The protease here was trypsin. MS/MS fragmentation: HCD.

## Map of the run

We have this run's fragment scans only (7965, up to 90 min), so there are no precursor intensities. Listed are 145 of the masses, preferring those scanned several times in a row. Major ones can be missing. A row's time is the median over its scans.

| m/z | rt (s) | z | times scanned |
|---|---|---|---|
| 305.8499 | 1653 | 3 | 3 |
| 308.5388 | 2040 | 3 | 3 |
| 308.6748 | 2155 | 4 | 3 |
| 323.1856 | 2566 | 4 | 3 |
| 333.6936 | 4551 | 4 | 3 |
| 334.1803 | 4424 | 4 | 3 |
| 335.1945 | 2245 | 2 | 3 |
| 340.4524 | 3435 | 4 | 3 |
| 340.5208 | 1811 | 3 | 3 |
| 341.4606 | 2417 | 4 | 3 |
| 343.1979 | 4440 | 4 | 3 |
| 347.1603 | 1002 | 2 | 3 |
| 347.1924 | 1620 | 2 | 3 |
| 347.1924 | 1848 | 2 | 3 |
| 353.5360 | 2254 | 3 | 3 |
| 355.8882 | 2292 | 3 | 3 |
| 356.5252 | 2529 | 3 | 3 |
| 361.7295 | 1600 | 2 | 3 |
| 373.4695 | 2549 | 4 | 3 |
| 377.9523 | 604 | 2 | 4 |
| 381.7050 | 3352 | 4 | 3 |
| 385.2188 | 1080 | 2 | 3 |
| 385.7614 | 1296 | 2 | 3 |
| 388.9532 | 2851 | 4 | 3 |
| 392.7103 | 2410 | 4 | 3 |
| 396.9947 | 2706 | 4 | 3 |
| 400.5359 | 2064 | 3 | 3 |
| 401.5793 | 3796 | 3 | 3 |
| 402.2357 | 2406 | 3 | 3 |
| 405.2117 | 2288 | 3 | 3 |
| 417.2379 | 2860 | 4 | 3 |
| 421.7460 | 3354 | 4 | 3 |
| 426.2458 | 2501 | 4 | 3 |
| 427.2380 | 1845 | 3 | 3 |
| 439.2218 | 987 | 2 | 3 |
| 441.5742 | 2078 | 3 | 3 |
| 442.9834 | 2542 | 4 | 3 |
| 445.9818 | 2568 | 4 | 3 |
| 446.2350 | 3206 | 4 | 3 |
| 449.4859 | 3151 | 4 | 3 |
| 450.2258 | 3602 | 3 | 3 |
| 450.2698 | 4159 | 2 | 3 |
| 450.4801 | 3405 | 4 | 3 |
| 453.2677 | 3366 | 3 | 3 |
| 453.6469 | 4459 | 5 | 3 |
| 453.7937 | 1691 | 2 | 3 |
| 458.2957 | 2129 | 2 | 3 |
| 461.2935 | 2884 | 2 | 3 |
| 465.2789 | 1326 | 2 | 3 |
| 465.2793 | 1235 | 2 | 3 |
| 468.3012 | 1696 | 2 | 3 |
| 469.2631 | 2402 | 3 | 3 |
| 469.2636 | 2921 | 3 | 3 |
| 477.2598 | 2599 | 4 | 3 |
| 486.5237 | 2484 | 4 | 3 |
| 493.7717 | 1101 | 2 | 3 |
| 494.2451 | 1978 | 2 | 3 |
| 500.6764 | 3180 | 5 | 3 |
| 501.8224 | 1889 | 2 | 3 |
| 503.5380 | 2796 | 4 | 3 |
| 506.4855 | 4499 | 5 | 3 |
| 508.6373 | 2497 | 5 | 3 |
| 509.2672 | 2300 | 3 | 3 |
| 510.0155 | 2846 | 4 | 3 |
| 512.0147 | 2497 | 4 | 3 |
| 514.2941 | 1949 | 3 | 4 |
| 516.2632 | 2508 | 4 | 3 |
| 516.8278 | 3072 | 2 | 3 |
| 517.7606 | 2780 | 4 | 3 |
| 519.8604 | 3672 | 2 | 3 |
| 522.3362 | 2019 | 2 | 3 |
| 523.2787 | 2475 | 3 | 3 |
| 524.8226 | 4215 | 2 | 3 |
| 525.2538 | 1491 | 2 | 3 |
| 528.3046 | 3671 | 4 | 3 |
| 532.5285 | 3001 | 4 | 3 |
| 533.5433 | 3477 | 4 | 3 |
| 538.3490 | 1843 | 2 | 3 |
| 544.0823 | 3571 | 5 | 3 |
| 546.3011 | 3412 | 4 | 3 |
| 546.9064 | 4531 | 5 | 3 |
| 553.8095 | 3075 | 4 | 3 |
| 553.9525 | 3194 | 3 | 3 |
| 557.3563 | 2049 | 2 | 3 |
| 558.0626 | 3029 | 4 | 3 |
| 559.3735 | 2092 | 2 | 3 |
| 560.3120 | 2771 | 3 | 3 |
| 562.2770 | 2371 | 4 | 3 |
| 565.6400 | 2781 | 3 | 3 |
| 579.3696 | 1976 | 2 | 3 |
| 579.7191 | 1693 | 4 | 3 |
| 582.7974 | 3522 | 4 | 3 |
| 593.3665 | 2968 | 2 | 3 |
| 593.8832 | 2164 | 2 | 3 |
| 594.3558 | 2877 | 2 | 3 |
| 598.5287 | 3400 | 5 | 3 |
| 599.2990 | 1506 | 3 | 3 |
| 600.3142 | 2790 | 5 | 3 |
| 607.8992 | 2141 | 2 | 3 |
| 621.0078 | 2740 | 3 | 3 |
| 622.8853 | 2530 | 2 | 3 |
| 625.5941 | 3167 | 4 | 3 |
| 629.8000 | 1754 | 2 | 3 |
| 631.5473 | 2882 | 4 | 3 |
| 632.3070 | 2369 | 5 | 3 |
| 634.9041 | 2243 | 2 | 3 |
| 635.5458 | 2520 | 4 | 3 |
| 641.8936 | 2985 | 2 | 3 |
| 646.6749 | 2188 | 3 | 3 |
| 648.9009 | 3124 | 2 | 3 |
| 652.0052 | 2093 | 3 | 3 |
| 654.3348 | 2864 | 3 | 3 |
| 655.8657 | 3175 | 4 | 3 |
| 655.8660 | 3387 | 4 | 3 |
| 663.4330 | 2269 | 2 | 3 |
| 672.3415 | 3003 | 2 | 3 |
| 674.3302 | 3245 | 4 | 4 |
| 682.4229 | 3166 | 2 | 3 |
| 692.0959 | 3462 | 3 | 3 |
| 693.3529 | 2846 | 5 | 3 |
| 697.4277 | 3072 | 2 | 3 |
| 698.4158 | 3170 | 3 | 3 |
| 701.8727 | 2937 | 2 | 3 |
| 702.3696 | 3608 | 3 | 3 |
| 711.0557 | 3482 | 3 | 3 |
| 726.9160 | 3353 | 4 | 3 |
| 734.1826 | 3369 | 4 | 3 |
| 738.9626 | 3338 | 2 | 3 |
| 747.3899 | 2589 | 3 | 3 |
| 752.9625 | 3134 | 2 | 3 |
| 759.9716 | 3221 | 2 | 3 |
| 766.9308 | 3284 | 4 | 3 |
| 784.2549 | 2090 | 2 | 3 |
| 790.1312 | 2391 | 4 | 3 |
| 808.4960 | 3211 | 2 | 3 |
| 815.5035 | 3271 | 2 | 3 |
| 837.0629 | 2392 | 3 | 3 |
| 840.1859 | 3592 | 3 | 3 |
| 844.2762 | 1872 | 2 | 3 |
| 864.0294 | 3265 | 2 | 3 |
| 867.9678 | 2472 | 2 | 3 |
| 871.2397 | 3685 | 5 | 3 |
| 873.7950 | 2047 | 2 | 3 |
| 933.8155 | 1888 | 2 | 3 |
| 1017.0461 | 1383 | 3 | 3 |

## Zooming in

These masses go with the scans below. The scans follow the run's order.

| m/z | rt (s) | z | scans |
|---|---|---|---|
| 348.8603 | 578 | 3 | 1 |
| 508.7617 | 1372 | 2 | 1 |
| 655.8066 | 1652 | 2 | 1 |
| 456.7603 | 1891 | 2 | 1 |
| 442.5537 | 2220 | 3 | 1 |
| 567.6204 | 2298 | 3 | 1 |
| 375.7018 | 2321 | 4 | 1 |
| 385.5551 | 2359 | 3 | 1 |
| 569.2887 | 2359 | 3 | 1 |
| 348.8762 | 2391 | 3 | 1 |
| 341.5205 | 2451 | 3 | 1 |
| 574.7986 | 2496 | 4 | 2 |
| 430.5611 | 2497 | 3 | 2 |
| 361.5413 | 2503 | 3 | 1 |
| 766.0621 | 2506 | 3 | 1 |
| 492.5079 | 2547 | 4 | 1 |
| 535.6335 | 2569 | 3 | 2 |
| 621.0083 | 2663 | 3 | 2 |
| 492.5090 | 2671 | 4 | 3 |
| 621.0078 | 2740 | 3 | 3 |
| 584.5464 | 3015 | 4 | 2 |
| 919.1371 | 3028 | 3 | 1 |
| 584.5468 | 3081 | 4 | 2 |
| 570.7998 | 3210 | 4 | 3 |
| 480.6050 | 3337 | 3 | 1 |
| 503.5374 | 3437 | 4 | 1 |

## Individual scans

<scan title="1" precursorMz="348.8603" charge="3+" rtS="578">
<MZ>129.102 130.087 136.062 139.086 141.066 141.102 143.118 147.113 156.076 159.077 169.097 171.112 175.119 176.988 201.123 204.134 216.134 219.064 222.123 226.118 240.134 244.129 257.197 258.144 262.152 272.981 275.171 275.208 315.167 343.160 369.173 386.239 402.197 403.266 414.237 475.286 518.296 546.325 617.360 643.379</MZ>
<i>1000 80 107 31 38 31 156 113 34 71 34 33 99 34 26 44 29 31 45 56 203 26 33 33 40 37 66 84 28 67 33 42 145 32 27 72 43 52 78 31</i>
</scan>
Interpreted peaks: {"y(1)": 147.11, "y(2)": 275.21, "y(4)": 475.29, "y(5)": 546.33, "y(6)": 643.38, "b(2)": 216.13, "b(4)": 402.20, "y(1)-H2O": 129.10, "y(1)-NH3": 130.09, "y(2)-H2O": 257.20, "y(3)-H2O": 386.24}
Likeliest peptide: SKDAPAAEKK (confidence 0.99)

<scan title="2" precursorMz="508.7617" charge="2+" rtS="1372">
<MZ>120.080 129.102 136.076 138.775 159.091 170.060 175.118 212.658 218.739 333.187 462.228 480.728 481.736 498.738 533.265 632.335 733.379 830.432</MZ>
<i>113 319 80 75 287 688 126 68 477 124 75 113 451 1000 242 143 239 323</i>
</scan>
Interpreted peaks: {"y(1)": 175.12, "y(3)": 333.19, "y(4)": 462.23, "y(5)": 533.27, "y(6)": 632.34, "y(7)": 733.38, "y(8)": 830.43, "imm. W": 159.09}
Likeliest peptide: WPTVAESAR (confidence 0.99)

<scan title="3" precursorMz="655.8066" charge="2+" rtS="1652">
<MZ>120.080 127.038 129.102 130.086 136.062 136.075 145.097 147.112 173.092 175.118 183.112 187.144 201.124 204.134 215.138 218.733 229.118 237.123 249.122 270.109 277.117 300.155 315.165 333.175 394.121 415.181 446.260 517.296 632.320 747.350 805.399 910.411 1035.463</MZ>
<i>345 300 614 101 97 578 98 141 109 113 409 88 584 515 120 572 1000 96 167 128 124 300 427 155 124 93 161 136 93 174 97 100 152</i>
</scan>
Interpreted peaks: {"y(1)": 147.11, "y(2)": 204.13, "y(3)": 333.18, "y(4)": 446.26, "y(5)": 517.30, "y(6)": 632.32, "y(7)": 747.35, "y(8)": 910.41, "b(2)": 229.12, "b(3)": 300.16, "y(1)-H2O": 129.10, "y(1)-NH3": 130.09, "y(3)-H2O": 315.17, "a(2)": 201.12, "int(AT-CO)": 145.10, "int(AT)": 173.09, "int(YDD)": 394.12, "int(DDAL)": 415.18, "imm. Y": 136.08}
Likeliest peptide: LDATYDDALEGK (confidence 0.99)

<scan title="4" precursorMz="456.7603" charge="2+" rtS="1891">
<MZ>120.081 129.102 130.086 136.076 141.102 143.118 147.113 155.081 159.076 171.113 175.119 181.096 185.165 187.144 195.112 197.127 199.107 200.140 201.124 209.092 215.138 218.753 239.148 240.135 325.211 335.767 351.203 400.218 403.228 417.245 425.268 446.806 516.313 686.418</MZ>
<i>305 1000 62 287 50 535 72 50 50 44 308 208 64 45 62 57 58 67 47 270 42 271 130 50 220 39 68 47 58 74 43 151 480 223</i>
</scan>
Interpreted peaks: no ion series assigned
Likeliest peptide: no reliable match

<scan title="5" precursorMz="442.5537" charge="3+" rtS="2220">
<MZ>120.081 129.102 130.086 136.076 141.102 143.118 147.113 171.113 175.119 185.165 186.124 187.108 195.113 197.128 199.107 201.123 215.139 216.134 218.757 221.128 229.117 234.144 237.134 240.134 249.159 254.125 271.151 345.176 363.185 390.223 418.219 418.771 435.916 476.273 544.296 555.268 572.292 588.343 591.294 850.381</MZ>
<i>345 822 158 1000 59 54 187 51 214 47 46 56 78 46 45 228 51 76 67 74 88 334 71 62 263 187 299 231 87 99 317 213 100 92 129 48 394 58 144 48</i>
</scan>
Interpreted peaks: {"y(1)": 147.11, "y(2)": 234.14, "y(3)": 363.19, "y(4)": 476.27, "y(5)": 591.29, "b(2)": 271.15, "b(3)": 418.22, "b(5)": 572.29, "b(7)": 850.38, "y(1)-H2O": 129.10, "y(1)-NH3": 130.09, "y(2)-H2O": 216.13, "y(3)-H2O": 345.18, "b(2)-NH3": 254.13, "b(5)-NH3": 555.27, "a(3)": 390.22, "a(5)": 544.30, "int(DI-CO)": 201.12, "int(DI)": 229.12, "imm. F": 120.08, "imm. Y": 136.08}
Likeliest peptide: NRFPGYDIESK (confidence 0.99)

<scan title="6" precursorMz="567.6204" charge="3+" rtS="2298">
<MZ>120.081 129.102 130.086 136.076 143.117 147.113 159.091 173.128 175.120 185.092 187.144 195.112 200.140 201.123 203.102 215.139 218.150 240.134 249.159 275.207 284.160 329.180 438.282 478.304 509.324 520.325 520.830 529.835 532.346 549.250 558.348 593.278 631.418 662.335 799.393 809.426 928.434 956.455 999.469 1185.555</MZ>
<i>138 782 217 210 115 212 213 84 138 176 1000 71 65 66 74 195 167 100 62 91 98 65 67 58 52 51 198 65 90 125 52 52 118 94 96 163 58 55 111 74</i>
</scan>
Interpreted peaks: {"y(1)": 147.11, "y(2)": 218.15, "y(5)": 549.25, "y(6)": 662.34, "y(7)": 799.39, "y(8)": 928.43, "y(9)": 999.47, "y(10)": 1185.56, "y(10)++": 593.28, "b(2)": 215.14, "y(1)-H2O": 129.10, "y(1)-NH3": 130.09, "y(2)-H2O": 200.14, "y(2)-NH3": 201.12, "y(3)-H2O": 329.18, "a(2)": 187.14, "int(TT-H2O)": 185.09, "int(TT)": 203.10, "imm. W": 159.09}
Likeliest peptide: TLTTVWAEHLSDEAK (confidence 0.99)

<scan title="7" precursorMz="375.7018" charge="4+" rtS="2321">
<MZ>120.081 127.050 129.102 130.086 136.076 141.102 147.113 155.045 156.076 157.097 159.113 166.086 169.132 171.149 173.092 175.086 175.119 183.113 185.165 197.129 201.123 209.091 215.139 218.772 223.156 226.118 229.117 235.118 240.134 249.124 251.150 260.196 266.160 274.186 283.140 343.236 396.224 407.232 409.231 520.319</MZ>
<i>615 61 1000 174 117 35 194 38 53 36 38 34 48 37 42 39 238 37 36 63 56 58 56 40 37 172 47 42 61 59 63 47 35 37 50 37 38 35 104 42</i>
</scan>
Interpreted peaks: {"y(1)": 147.11, "y(2)": 260.20, "y(3)": 407.23, "y(4)": 520.32, "b(2)": 157.10, "y(1)-NH3": 130.09, "y(3)-CH4SO": 343.24, "a(2)": 129.10}
Likeliest peptide: VGNKLDTDHIM(ox)IK (confidence 0.90)

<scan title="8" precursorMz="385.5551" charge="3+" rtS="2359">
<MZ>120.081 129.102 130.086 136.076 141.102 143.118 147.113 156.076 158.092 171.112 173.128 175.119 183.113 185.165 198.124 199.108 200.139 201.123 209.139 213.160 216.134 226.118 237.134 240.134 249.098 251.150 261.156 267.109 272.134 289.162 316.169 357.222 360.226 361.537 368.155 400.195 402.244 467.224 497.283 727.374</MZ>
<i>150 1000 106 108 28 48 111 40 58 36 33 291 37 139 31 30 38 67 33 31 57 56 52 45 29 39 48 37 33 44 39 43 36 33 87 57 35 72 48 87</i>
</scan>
Interpreted peaks: {"y(1)": 147.11, "y(2)": 261.16, "y(3)": 360.23, "y(4)": 497.28, "y(6)": 727.37, "b(2)": 216.13, "y(1)-H2O": 129.10, "y(1)-NH3": 130.09, "b(2)-H2O": 198.12, "b(2)-NH3": 199.11}
Likeliest peptide: SKLVTEHVNK (confidence 0.99)

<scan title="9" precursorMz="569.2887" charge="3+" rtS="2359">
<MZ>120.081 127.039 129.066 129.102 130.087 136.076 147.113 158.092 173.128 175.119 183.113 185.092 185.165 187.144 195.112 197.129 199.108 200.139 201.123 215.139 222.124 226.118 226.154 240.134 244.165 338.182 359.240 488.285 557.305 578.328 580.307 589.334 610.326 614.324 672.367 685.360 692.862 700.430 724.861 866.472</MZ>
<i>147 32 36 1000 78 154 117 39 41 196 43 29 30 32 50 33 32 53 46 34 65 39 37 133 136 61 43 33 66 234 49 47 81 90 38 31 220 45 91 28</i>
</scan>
Interpreted peaks: {"y(1)": 175.12, "y(3)": 359.24, "y(4)": 488.29, "y(5)": 589.33, "y(10)++": 610.33, "y(13)++": 724.86, "y(1)-NH3": 158.09, "y(6)-CH4SO": 672.37, "y(10)-CH4SO++": 578.33, "y(13)-CH4SO++": 692.86, "b(2)-H2O": 240.13}
Likeliest peptide: EKGGDVREVM(ox)TELAR (confidence 0.90)

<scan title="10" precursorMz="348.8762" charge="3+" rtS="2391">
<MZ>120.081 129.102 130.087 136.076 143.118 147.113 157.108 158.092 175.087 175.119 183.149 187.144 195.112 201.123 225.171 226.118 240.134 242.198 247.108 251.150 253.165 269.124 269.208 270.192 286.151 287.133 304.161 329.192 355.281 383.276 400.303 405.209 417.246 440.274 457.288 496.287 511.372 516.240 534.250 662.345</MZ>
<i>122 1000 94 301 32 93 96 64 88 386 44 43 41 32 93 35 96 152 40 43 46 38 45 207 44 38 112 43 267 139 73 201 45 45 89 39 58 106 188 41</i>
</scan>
Interpreted peaks: {"y(1)": 175.12, "y(2)": 304.16, "y(3)": 405.21, "y(4)": 534.25, "y(5)": 662.35, "b(2)": 270.19, "b(3)": 383.28, "b(4)": 511.37, "y(1)-H2O": 157.11, "y(1)-NH3": 158.09, "y(2)-H2O": 286.15, "y(2)-NH3": 287.13, "y(4)-H2O": 516.24, "b(2)-NH3": 253.17, "a(2)": 242.20, "a(3)": 355.28}
Likeliest peptide: RIIKETER (confidence 0.99)

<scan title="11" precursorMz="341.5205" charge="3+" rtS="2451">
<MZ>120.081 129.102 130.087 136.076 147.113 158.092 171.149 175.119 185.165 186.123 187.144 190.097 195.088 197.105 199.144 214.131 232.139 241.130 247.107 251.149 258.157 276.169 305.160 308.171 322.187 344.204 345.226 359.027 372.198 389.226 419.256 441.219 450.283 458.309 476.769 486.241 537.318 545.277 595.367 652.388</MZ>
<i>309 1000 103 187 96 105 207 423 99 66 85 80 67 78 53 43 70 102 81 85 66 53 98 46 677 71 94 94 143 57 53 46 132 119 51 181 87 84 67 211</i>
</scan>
Interpreted peaks: {"y(1)": 175.12, "y(2)": 322.19, "y(3)": 450.28, "y(4)": 537.32, "b(2)": 258.16, "b(3)++": 158.09, "b(4)": 372.20, "b(5)": 486.24, "y(2)-NH3": 305.16, "b(2)-NH3": 241.13, "a(4)": 344.20, "int(RG)": 214.13, "int(KF)": 276.17, "imm. F": 120.08}
Likeliest peptide: TRGGNSKFR (confidence 0.99)

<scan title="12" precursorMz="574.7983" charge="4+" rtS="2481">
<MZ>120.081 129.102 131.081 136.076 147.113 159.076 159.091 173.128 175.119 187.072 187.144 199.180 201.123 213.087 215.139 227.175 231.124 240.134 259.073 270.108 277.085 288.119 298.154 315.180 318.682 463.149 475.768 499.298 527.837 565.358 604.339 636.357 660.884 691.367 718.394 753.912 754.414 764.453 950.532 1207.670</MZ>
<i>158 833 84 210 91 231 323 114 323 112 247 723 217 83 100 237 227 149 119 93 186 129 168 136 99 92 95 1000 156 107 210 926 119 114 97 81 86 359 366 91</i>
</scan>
Interpreted peaks: {"y(1)": 175.12, "y(4)": 499.30, "y(5)": 636.36, "y(5)++": 318.68, "y(6)": 764.45, "y(7)": 950.53, "y(7)++": 475.77, "y(10)": 1207.67, "y(10)++": 604.34, "y(11)++": 660.88, "y(12)++": 718.39, "y(13)++": 753.91, "b(2)": 227.18, "a(2)": 199.18, "int(TG-CO)": 131.08, "int(TG)": 159.08, "int(TV-CO)": 173.13, "int(GE)": 187.07, "int(LT-CO)": 187.14, "int(TV)": 201.12, "int(LT)": 215.14, "int(EM(ox)-H2O)": 259.07, "int(TGE-H2O)": 270.11, "int(EM(ox))": 277.09, "int(TGE)": 288.12, "int(WK)": 315.18, "int(GEM(ox)E)": 463.15, "imm. W": 159.09, "y(13)++ 13C": 754.41}
Likeliest peptide: LLTGEM(ox)EADIGTVWKHPNLR (confidence 0.99)

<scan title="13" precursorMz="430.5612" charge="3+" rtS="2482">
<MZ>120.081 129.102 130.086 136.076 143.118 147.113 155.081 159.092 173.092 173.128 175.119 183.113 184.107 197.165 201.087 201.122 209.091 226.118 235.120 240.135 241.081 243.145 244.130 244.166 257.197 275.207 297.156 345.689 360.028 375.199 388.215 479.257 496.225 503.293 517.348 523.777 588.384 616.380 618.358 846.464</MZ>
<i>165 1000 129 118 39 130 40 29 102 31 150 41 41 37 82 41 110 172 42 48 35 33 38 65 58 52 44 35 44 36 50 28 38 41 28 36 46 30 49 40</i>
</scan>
Interpreted peaks: no ion series assigned
Likeliest peptide: not identified

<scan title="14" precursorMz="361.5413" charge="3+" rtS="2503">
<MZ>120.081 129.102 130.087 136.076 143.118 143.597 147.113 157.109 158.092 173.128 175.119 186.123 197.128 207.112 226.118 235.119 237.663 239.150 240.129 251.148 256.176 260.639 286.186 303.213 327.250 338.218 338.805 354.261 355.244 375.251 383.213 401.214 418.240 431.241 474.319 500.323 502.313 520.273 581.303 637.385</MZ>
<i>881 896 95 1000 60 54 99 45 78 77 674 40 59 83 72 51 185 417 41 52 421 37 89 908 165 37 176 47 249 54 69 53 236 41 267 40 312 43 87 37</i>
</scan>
Interpreted peaks: {"y(1)": 175.12, "y(2)": 303.21, "y(3)": 418.24, "y(4)": 581.30, "b(2)": 256.18, "b(3)": 355.24, "b(4)": 502.31, "y(1)-H2O": 157.11, "y(1)-NH3": 158.09, "y(2)-NH3": 286.19, "y(2)-NH3++": 143.60, "y(3)-NH3": 401.21, "b(2)-NH3": 239.15, "b(2)-NH3++": 120.08, "b(3)-NH3": 338.22, "a(3)": 327.25, "a(4)": 474.32, "imm. Y": 136.08}
Likeliest peptide: VRVFYDKR (confidence 0.99)

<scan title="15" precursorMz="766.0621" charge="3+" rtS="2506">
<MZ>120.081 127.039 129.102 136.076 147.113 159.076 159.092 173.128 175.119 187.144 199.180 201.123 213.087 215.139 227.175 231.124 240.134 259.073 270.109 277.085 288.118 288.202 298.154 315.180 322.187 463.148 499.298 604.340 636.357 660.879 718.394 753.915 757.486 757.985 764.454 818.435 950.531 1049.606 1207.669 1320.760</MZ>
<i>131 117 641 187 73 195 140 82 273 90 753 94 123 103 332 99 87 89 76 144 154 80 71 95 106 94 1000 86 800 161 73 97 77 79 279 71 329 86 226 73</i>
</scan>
The same neutral mass as scan 12, at another charge and at about the same time. The peaks in common include scan 12's y(5), y(6), y(7), y(10), y(10)++, y(11)++, y(12)++ and y(13)++.
Interpreted peaks: {"y(1)": 175.12, "y(2)": 288.20, "y(4)": 499.30, "y(5)": 636.36, "y(6)": 764.45, "y(7)": 950.53, "y(8)": 1049.61, "y(10)": 1207.67, "y(10)++": 604.34, "y(11)": 1320.76, "y(11)++": 660.88, "y(12)++": 718.39, "y(13)++": 753.92, "y(14)++": 818.44, "b(2)": 227.18, "a(2)": 199.18, "int(TG)": 159.08, "int(TV-CO)": 173.13, "int(LT-CO)": 187.14, "int(TV)": 201.12, "int(LT)": 215.14, "int(EM(ox)-H2O)": 259.07, "int(TGE-H2O)": 270.11, "int(EM(ox))": 277.09, "int(TGE)": 288.12, "int(WK)": 315.18, "int(GEM(ox)E)": 463.15, "imm. W": 159.09}
Likeliest peptide: LLTGEM(ox)EADIGTVWKHPNLR (confidence 0.99)

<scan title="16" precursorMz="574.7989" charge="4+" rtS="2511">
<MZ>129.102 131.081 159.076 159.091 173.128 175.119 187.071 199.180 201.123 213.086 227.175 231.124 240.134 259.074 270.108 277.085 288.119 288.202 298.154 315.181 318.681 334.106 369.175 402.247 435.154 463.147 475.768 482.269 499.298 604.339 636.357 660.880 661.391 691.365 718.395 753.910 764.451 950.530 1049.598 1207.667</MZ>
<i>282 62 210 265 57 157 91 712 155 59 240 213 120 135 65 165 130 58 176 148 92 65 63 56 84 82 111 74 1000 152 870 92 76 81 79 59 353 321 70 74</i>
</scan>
Same neutral mass as scan 15, at another charge and at about the same time. The peaks in common include that scan's y(6), y(7), y(8), y(10), y(10)++, y(11)++, y(12)++ and y(13)++.
Interpreted peaks: {"y(1)": 175.12, "y(2)": 288.20, "y(3)": 402.25, "y(4)": 499.30, "y(5)": 636.36, "y(5)++": 318.68, "y(6)": 764.45, "y(7)": 950.53, "y(7)++": 475.77, "y(8)": 1049.60, "y(10)": 1207.67, "y(10)++": 604.34, "y(11)++": 660.88, "y(12)++": 718.40, "y(13)++": 753.91, "b(2)": 227.18, "y(4)-NH3": 482.27, "a(2)": 199.18, "int(TG-CO)": 131.08, "int(TG)": 159.08, "int(TV-CO)": 173.13, "int(GE)": 187.07, "int(TV)": 201.12, "int(EM(ox)-H2O)": 259.07, "int(TGE-H2O)": 270.11, "int(EM(ox))": 277.09, "int(TGE)": 288.12, "int(WK)": 315.18, "int(GEM(ox))": 334.11, "int(TGEM(ox))": 435.15, "int(GEM(ox)E)": 463.15, "imm. W": 159.09}
Likeliest peptide: LLTGEM(ox)EADIGTVWKHPNLR (confidence 0.99)

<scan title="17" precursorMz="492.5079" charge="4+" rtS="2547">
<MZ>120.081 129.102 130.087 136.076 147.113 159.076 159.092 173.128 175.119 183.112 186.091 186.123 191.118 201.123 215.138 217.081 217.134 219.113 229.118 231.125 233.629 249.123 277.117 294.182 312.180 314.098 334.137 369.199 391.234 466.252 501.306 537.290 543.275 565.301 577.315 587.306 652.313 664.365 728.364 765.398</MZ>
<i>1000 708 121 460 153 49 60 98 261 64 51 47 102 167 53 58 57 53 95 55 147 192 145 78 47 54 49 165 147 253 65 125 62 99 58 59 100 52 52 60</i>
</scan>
Interpreted peaks: {"y(1)": 175.12, "y(2)": 312.18, "y(3)": 369.20, "y(4)": 466.25, "y(4)++": 233.63, "y(5)": 537.29, "y(6)": 652.31, "y(7)": 765.40, "b(2)": 277.12, "b(9)-H2O++": 543.28, "a(2)": 249.12, "int(VT-CO)": 173.13, "int(VT-H2O)": 183.11, "int(VT)": 201.12, "int(ID)": 229.12, "imm. F": 120.08, "imm. Y": 136.08}
Likeliest peptide: FETPKYHVTVIDAPGHR (confidence 0.99)

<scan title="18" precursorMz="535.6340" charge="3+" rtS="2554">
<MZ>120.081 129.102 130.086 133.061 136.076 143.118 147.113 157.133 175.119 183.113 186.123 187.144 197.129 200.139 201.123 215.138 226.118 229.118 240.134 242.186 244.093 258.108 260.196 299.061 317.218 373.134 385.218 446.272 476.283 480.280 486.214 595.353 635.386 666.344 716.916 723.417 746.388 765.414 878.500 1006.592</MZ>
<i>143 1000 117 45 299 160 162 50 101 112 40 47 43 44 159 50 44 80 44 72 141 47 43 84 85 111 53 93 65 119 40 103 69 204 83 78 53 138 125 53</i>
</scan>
Interpreted peaks: {"y(1)": 147.11, "y(2)": 260.20, "y(3)": 317.22, "y(4)": 480.28, "y(6)": 666.34, "y(7)": 765.41, "y(8)": 878.50, "y(9)": 1006.59, "b(2)": 229.12, "b(4)": 486.21, "y(1)-H2O": 129.10, "y(1)-NH3": 130.09, "y(2)-H2O": 242.19, "a(2)": 201.12, "int(DQE)": 373.13, "imm. Y": 136.08}
Likeliest peptide: LDQELKLVGEYGLK (confidence 0.99)

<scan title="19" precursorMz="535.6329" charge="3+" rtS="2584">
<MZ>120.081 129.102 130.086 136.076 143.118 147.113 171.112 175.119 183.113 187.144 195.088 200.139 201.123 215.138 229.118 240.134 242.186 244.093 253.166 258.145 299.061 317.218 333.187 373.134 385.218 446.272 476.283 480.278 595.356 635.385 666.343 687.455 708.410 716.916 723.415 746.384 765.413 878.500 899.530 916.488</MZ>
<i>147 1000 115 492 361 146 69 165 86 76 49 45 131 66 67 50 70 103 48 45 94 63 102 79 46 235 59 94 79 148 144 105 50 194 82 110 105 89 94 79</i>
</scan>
The same precursor as scan 18. Shared peaks include that scan's b(2), y(1), y(3), y(4), y(6), y(7) and y(8).
Interpreted peaks: {"y(1)": 147.11, "y(3)": 317.22, "y(4)": 480.28, "y(6)": 666.34, "y(7)": 765.41, "y(8)": 878.50, "b(2)": 229.12, "y(1)-H2O": 129.10, "y(1)-NH3": 130.09, "y(2)-H2O": 242.19, "a(2)": 201.12, "int(DQE)": 373.13, "imm. Y": 136.08}
Likeliest peptide: LDQELKLVGEYGLK (confidence 0.99)
Likely also present: GLYTLRPDLKITGR, charge 3, m/z 534.98; its peaks: b(2) 171.11, y(1) 175.12, y(3) 333.19, y(4) 446.27, y(6) 687.46, y(8) 899.53, b(8) 916.49

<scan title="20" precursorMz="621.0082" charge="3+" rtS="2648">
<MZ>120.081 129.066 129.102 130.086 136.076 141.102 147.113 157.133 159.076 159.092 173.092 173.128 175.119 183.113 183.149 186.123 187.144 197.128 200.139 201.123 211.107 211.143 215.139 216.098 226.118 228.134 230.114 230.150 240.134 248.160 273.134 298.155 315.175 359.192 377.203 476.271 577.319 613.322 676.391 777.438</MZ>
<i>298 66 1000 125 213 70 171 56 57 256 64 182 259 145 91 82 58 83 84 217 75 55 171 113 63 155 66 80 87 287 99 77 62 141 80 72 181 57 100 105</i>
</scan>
Interpreted peaks: {"y(1)": 147.11, "y(2)": 248.16, "y(3)": 377.20, "y(4)": 476.27, "y(5)": 577.32, "y(6)": 676.39, "y(7)": 777.44, "b(2)": 228.13, "y(1)-H2O": 129.10, "y(1)-NH3": 130.09, "y(2)-H2O": 230.15, "y(3)-H2O": 359.19, "b(2)-NH3": 211.11, "a(2)": 200.14, "imm. W": 159.09}
Likeliest peptide: INWKEGKDLTVTVETK (confidence 0.99)

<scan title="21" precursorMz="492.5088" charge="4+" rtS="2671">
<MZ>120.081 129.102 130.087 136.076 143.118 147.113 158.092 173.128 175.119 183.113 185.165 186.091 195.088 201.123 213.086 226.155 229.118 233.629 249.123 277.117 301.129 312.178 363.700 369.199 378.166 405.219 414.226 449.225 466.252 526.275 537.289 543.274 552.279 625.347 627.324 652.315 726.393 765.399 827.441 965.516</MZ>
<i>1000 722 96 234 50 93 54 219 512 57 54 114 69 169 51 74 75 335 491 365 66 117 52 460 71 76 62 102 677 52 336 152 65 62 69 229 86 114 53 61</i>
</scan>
Same precursor as scan 17, but 2 min later. Recurring here: scan 17's y(1), y(2), y(3), y(4), y(4)++, y(5), y(6) and y(7).
Interpreted peaks: {"y(1)": 175.12, "y(2)": 312.18, "y(3)": 369.20, "y(4)": 466.25, "y(4)++": 233.63, "y(5)": 537.29, "y(6)": 652.32, "y(7)": 765.40, "y(9)": 965.52, "b(2)": 277.12, "b(3)": 378.17, "b(9)++": 552.28, "y(1)-NH3": 158.09, "y(4)-NH3": 449.23, "b(9)-H2O++": 543.27, "a(2)": 249.12, "int(VT-CO)": 173.13, "int(VT-H2O)": 183.11, "int(GH)": 195.09, "int(VT)": 201.12, "int(PK)": 226.16, "int(ID)": 229.12, "int(YH)": 301.13, "int(PKYH)": 526.28, "int(PKYHV)": 625.35, "int(PKYHVT)": 726.39, "imm. F": 120.08, "imm. Y": 136.08}
Likeliest peptide: FETPKYHVTVIDAPGHR (confidence 0.99)

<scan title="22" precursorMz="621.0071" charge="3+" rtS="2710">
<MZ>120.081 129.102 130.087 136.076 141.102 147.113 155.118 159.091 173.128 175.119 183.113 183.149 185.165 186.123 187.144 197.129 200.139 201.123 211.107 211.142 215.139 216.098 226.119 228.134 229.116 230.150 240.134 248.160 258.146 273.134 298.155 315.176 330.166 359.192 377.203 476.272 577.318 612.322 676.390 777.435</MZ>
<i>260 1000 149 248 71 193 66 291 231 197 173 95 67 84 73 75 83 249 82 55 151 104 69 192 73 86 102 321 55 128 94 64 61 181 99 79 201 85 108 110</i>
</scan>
Same precursor as scan 20. The peaks in common include scan 20's b(2), y(1), y(2), y(3), y(4), y(5), y(6) and y(7).
Interpreted peaks: {"y(1)": 147.11, "y(2)": 248.16, "y(3)": 377.20, "y(4)": 476.27, "y(5)": 577.32, "y(6)": 676.39, "y(7)": 777.44, "b(2)": 228.13, "y(1)-H2O": 129.10, "y(1)-NH3": 130.09, "y(2)-H2O": 230.15, "y(3)-H2O": 359.19, "b(2)-NH3": 211.11, "a(2)": 200.14, "int(DLT)": 330.17, "imm. W": 159.09}
Likeliest peptide: INWKEGKDLTVTVETK (confidence 0.99)

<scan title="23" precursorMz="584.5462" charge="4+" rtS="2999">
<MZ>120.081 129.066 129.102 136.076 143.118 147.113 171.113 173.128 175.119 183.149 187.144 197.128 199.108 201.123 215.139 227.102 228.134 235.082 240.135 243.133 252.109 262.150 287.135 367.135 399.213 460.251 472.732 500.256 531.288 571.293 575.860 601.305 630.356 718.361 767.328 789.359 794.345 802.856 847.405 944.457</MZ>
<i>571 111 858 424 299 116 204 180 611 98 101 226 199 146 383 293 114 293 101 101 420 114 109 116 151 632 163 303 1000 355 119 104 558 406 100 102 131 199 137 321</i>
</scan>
Interpreted peaks: {"y(1)": 175.12, "y(2)": 262.15, "y(3)": 399.21, "y(4)": 500.26, "y(5)": 571.29, "y(6)": 718.36, "y(7)": 847.41, "y(8)": 944.46, "y(8)++": 472.73, "b(2)": 243.13, "a(2)": 215.14, "imm. F": 120.08}
Likeliest peptide: EIEKHLNEVGLEPEFATHSR (confidence 0.90)

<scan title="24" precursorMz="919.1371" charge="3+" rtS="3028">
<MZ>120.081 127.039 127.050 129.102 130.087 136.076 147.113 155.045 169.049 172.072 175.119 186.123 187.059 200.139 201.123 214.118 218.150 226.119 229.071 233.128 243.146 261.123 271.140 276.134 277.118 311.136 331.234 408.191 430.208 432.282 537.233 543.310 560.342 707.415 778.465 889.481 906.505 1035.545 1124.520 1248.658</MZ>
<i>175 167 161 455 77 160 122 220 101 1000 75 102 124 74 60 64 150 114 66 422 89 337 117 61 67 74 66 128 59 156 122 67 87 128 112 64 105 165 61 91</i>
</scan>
Interpreted peaks: {"y(1)": 147.11, "y(2)": 218.15, "y(3)": 331.23, "y(4)": 432.28, "y(5)": 560.34, "y(6)": 707.42, "y(8)": 906.51, "y(9)": 1035.55, "y(11)": 1248.66, "b(2)": 172.07, "b(3)": 271.14, "y(1)-H2O": 129.10, "y(1)-NH3": 130.09, "y(2)-H2O": 200.14, "y(2)-NH3": 201.12, "y(5)-NH3": 543.31, "y(8)-NH3": 889.48, "b(2)-NH3": 155.05, "a(3)": 243.15, "int(NV-CO)": 186.12, "int(NV)": 214.12, "int(PY-CO)": 233.13, "int(PY)": 261.12, "int(FQ)": 276.13, "int(FE)": 277.12, "int(YF)": 311.14, "int(PYF)": 408.19, "int(PYFE)": 537.23, "imm. F": 120.08, "imm. Y": 136.08}
Likeliest peptide: GNVPYFETSAKEAINVEQAFQTIAK (confidence 0.90)

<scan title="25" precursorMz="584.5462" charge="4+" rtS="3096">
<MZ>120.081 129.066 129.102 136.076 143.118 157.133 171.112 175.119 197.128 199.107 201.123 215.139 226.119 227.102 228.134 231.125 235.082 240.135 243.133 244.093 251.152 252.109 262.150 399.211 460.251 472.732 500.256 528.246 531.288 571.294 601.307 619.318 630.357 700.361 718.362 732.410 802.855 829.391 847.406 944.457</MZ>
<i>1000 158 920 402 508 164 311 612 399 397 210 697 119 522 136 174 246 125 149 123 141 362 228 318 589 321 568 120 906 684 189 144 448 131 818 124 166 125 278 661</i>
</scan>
The same precursor as scan 23, but 2 min later. Recurring here: that scan's y(2), y(3), y(4), y(5), y(6), y(7), y(8) and y(8)++.
Interpreted peaks: {"y(1)": 175.12, "y(2)": 262.15, "y(3)": 399.21, "y(4)": 500.26, "y(5)": 571.29, "y(6)": 718.36, "y(7)": 847.41, "y(8)": 944.46, "y(8)++": 472.73, "b(2)": 243.13, "y(7)-H2O": 829.39, "y(9)-H2O++": 528.25, "b(5)-H2O": 619.32, "b(6)-H2O": 732.41, "a(2)": 215.14, "int(GL-CO)": 143.12, "int(GL)": 171.11, "int(EP-CO)": 199.11, "int(EP)": 227.10, "int(LN)": 228.13, "int(NE)": 244.09, "int(HL)": 251.15, "imm. F": 120.08}
Likeliest peptide: EIEKHLNEVGLEPEFATHSR (confidence 0.90)

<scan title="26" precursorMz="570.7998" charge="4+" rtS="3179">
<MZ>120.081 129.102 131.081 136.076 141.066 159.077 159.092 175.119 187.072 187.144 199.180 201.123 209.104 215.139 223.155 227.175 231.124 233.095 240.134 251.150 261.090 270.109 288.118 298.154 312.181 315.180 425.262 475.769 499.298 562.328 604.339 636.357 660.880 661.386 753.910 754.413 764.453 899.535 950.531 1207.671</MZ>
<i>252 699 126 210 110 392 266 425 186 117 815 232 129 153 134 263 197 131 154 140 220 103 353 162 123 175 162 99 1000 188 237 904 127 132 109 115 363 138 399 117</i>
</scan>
Relative to scan 12, this peptide measures about 15.99 Da lighter. Recurring here: that scan's y(5), y(6), y(7), y(7)++, y(10), y(10)++, y(11)++ and y(13)++.
Interpreted peaks: {"y(1)": 175.12, "y(4)": 499.30, "y(5)": 636.36, "y(6)": 764.45, "y(7)": 950.53, "y(7)++": 475.77, "y(10)": 1207.67, "y(10)++": 604.34, "y(11)++": 660.88, "y(13)++": 753.91, "b(2)": 227.18, "a(2)": 199.18, "int(TG-CO)": 131.08, "int(TG-H2O)": 141.07, "int(TG)": 159.08, "int(GE)": 187.07, "int(LT-CO)": 187.14, "int(TV)": 201.12, "int(LT)": 215.14, "int(EM-CO)": 233.10, "int(EM)": 261.09, "int(TGE-H2O)": 270.11, "int(TGE)": 288.12, "int(WK)": 315.18, "imm. W": 159.09, "y(11)++ 13C": 661.39, "y(13)++ 13C": 754.41}
Likeliest peptide: LLTGEMEADIGTVWKHPNLR (confidence 0.90)

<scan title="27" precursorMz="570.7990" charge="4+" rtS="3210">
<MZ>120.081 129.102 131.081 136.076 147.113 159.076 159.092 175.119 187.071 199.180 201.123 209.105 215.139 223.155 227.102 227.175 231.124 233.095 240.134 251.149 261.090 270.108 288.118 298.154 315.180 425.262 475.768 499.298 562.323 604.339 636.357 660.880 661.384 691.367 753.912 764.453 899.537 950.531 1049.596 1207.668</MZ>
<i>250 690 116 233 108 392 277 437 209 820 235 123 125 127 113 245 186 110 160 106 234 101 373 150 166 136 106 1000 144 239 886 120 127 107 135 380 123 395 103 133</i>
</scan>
The same precursor as scan 26. Recurring here: that scan's y(5), y(6), y(7), y(7)++, y(10), y(10)++, y(11)++ and y(13)++.
Interpreted peaks: {"y(1)": 175.12, "y(4)": 499.30, "y(5)": 636.36, "y(6)": 764.45, "y(7)": 950.53, "y(7)++": 475.77, "y(8)": 1049.60, "y(10)": 1207.67, "y(10)++": 604.34, "y(11)++": 660.88, "y(13)++": 753.91, "b(2)": 227.18, "a(2)": 199.18, "int(TG-CO)": 131.08, "int(TG)": 159.08, "int(GE)": 187.07, "int(TV)": 201.12, "int(LT)": 215.14, "int(EM-CO)": 233.10, "int(EM)": 261.09, "int(TGE-H2O)": 270.11, "int(TGE)": 288.12, "int(WK)": 315.18, "imm. W": 159.09, "y(11)++ 13C": 661.38}
Likeliest peptide: LLTGEMEADIGTVWKHPNLR (confidence 0.99)

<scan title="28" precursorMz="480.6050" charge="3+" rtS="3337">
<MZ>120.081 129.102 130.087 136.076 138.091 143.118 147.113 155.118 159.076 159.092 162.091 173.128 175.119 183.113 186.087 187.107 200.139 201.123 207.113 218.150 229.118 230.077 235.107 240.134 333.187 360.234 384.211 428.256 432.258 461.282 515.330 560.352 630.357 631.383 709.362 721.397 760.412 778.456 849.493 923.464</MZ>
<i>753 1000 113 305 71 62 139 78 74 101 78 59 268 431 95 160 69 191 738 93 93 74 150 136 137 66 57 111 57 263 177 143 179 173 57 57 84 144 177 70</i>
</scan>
Interpreted peaks: {"y(1)": 147.11, "y(3)": 360.23, "y(4)": 461.28, "y(5)": 560.35, "y(6)": 631.38, "y(7)": 778.46, "y(8)": 849.49, "b(2)": 235.11, "y(1)-H2O": 129.10, "y(1)-NH3": 130.09, "a(2)": 207.11, "imm. F": 120.08}
Likeliest peptide: SFVEKAFAVTGRK (confidence 0.99)

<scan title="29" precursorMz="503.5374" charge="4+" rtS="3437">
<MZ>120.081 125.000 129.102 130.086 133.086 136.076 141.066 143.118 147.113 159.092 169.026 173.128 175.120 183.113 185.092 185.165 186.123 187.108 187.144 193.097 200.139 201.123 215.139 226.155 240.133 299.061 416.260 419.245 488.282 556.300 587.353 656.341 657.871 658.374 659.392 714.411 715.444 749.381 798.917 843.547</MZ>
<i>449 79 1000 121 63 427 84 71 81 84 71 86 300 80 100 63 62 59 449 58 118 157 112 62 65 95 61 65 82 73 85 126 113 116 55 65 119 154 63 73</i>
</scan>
Interpreted peaks: {"y(1)": 175.12, "y(4)": 488.28, "y(5)": 587.35, "y(6)": 715.44, "y(7)": 843.55, "y(12)++": 657.87, "y(13)++": 714.41, "a(2)": 200.14, "y(12)++ 13C": 658.37}
Likeliest peptide: NLQEVLGGDEIKKVLAER (confidence 0.90)

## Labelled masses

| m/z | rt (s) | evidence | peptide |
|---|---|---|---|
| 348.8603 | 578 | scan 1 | SKDAPAAEKK |
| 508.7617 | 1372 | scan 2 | WPTVAESAR |
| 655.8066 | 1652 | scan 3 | LDATYDDALEGK |
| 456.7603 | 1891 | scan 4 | unlabelled |
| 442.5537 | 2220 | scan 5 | NRFPGYDIESK |
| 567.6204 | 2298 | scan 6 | TLTTVWAEHLSDEAK |
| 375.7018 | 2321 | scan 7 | VGNKLDTDHIM(ox)IK |
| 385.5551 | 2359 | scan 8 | SKLVTEHVNK |
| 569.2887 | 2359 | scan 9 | EKGGDVREVM(ox)TELAR |
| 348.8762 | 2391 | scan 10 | RIIKETER |
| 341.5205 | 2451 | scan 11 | TRGGNSKFR |
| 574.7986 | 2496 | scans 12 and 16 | LLTGEM(ox)EADIGTVWKHPNLR |
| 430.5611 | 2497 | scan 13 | unlabelled |
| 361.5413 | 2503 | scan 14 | VRVFYDKR |
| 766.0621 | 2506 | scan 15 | LLTGEM(ox)EADIGTVWKHPNLR |
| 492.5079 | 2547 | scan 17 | FETPKYHVTVIDAPGHR |
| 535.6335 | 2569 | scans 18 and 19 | LDQELKLVGEYGLK |
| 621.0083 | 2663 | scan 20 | INWKEGKDLTVTVETK |
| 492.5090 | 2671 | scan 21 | FETPKYHVTVIDAPGHR |
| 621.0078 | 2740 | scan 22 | INWKEGKDLTVTVETK |
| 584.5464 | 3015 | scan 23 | EIEKHLNEVGLEPEFATHSR |
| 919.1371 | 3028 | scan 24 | GNVPYFETSAKEAINVEQAFQTIAK |
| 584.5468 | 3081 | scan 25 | EIEKHLNEVGLEPEFATHSR |
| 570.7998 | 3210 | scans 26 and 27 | LLTGEMEADIGTVWKHPNLR |
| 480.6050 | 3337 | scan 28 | SFVEKAFAVTGRK |
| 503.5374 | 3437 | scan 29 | NLQEVLGGDEIKKVLAER |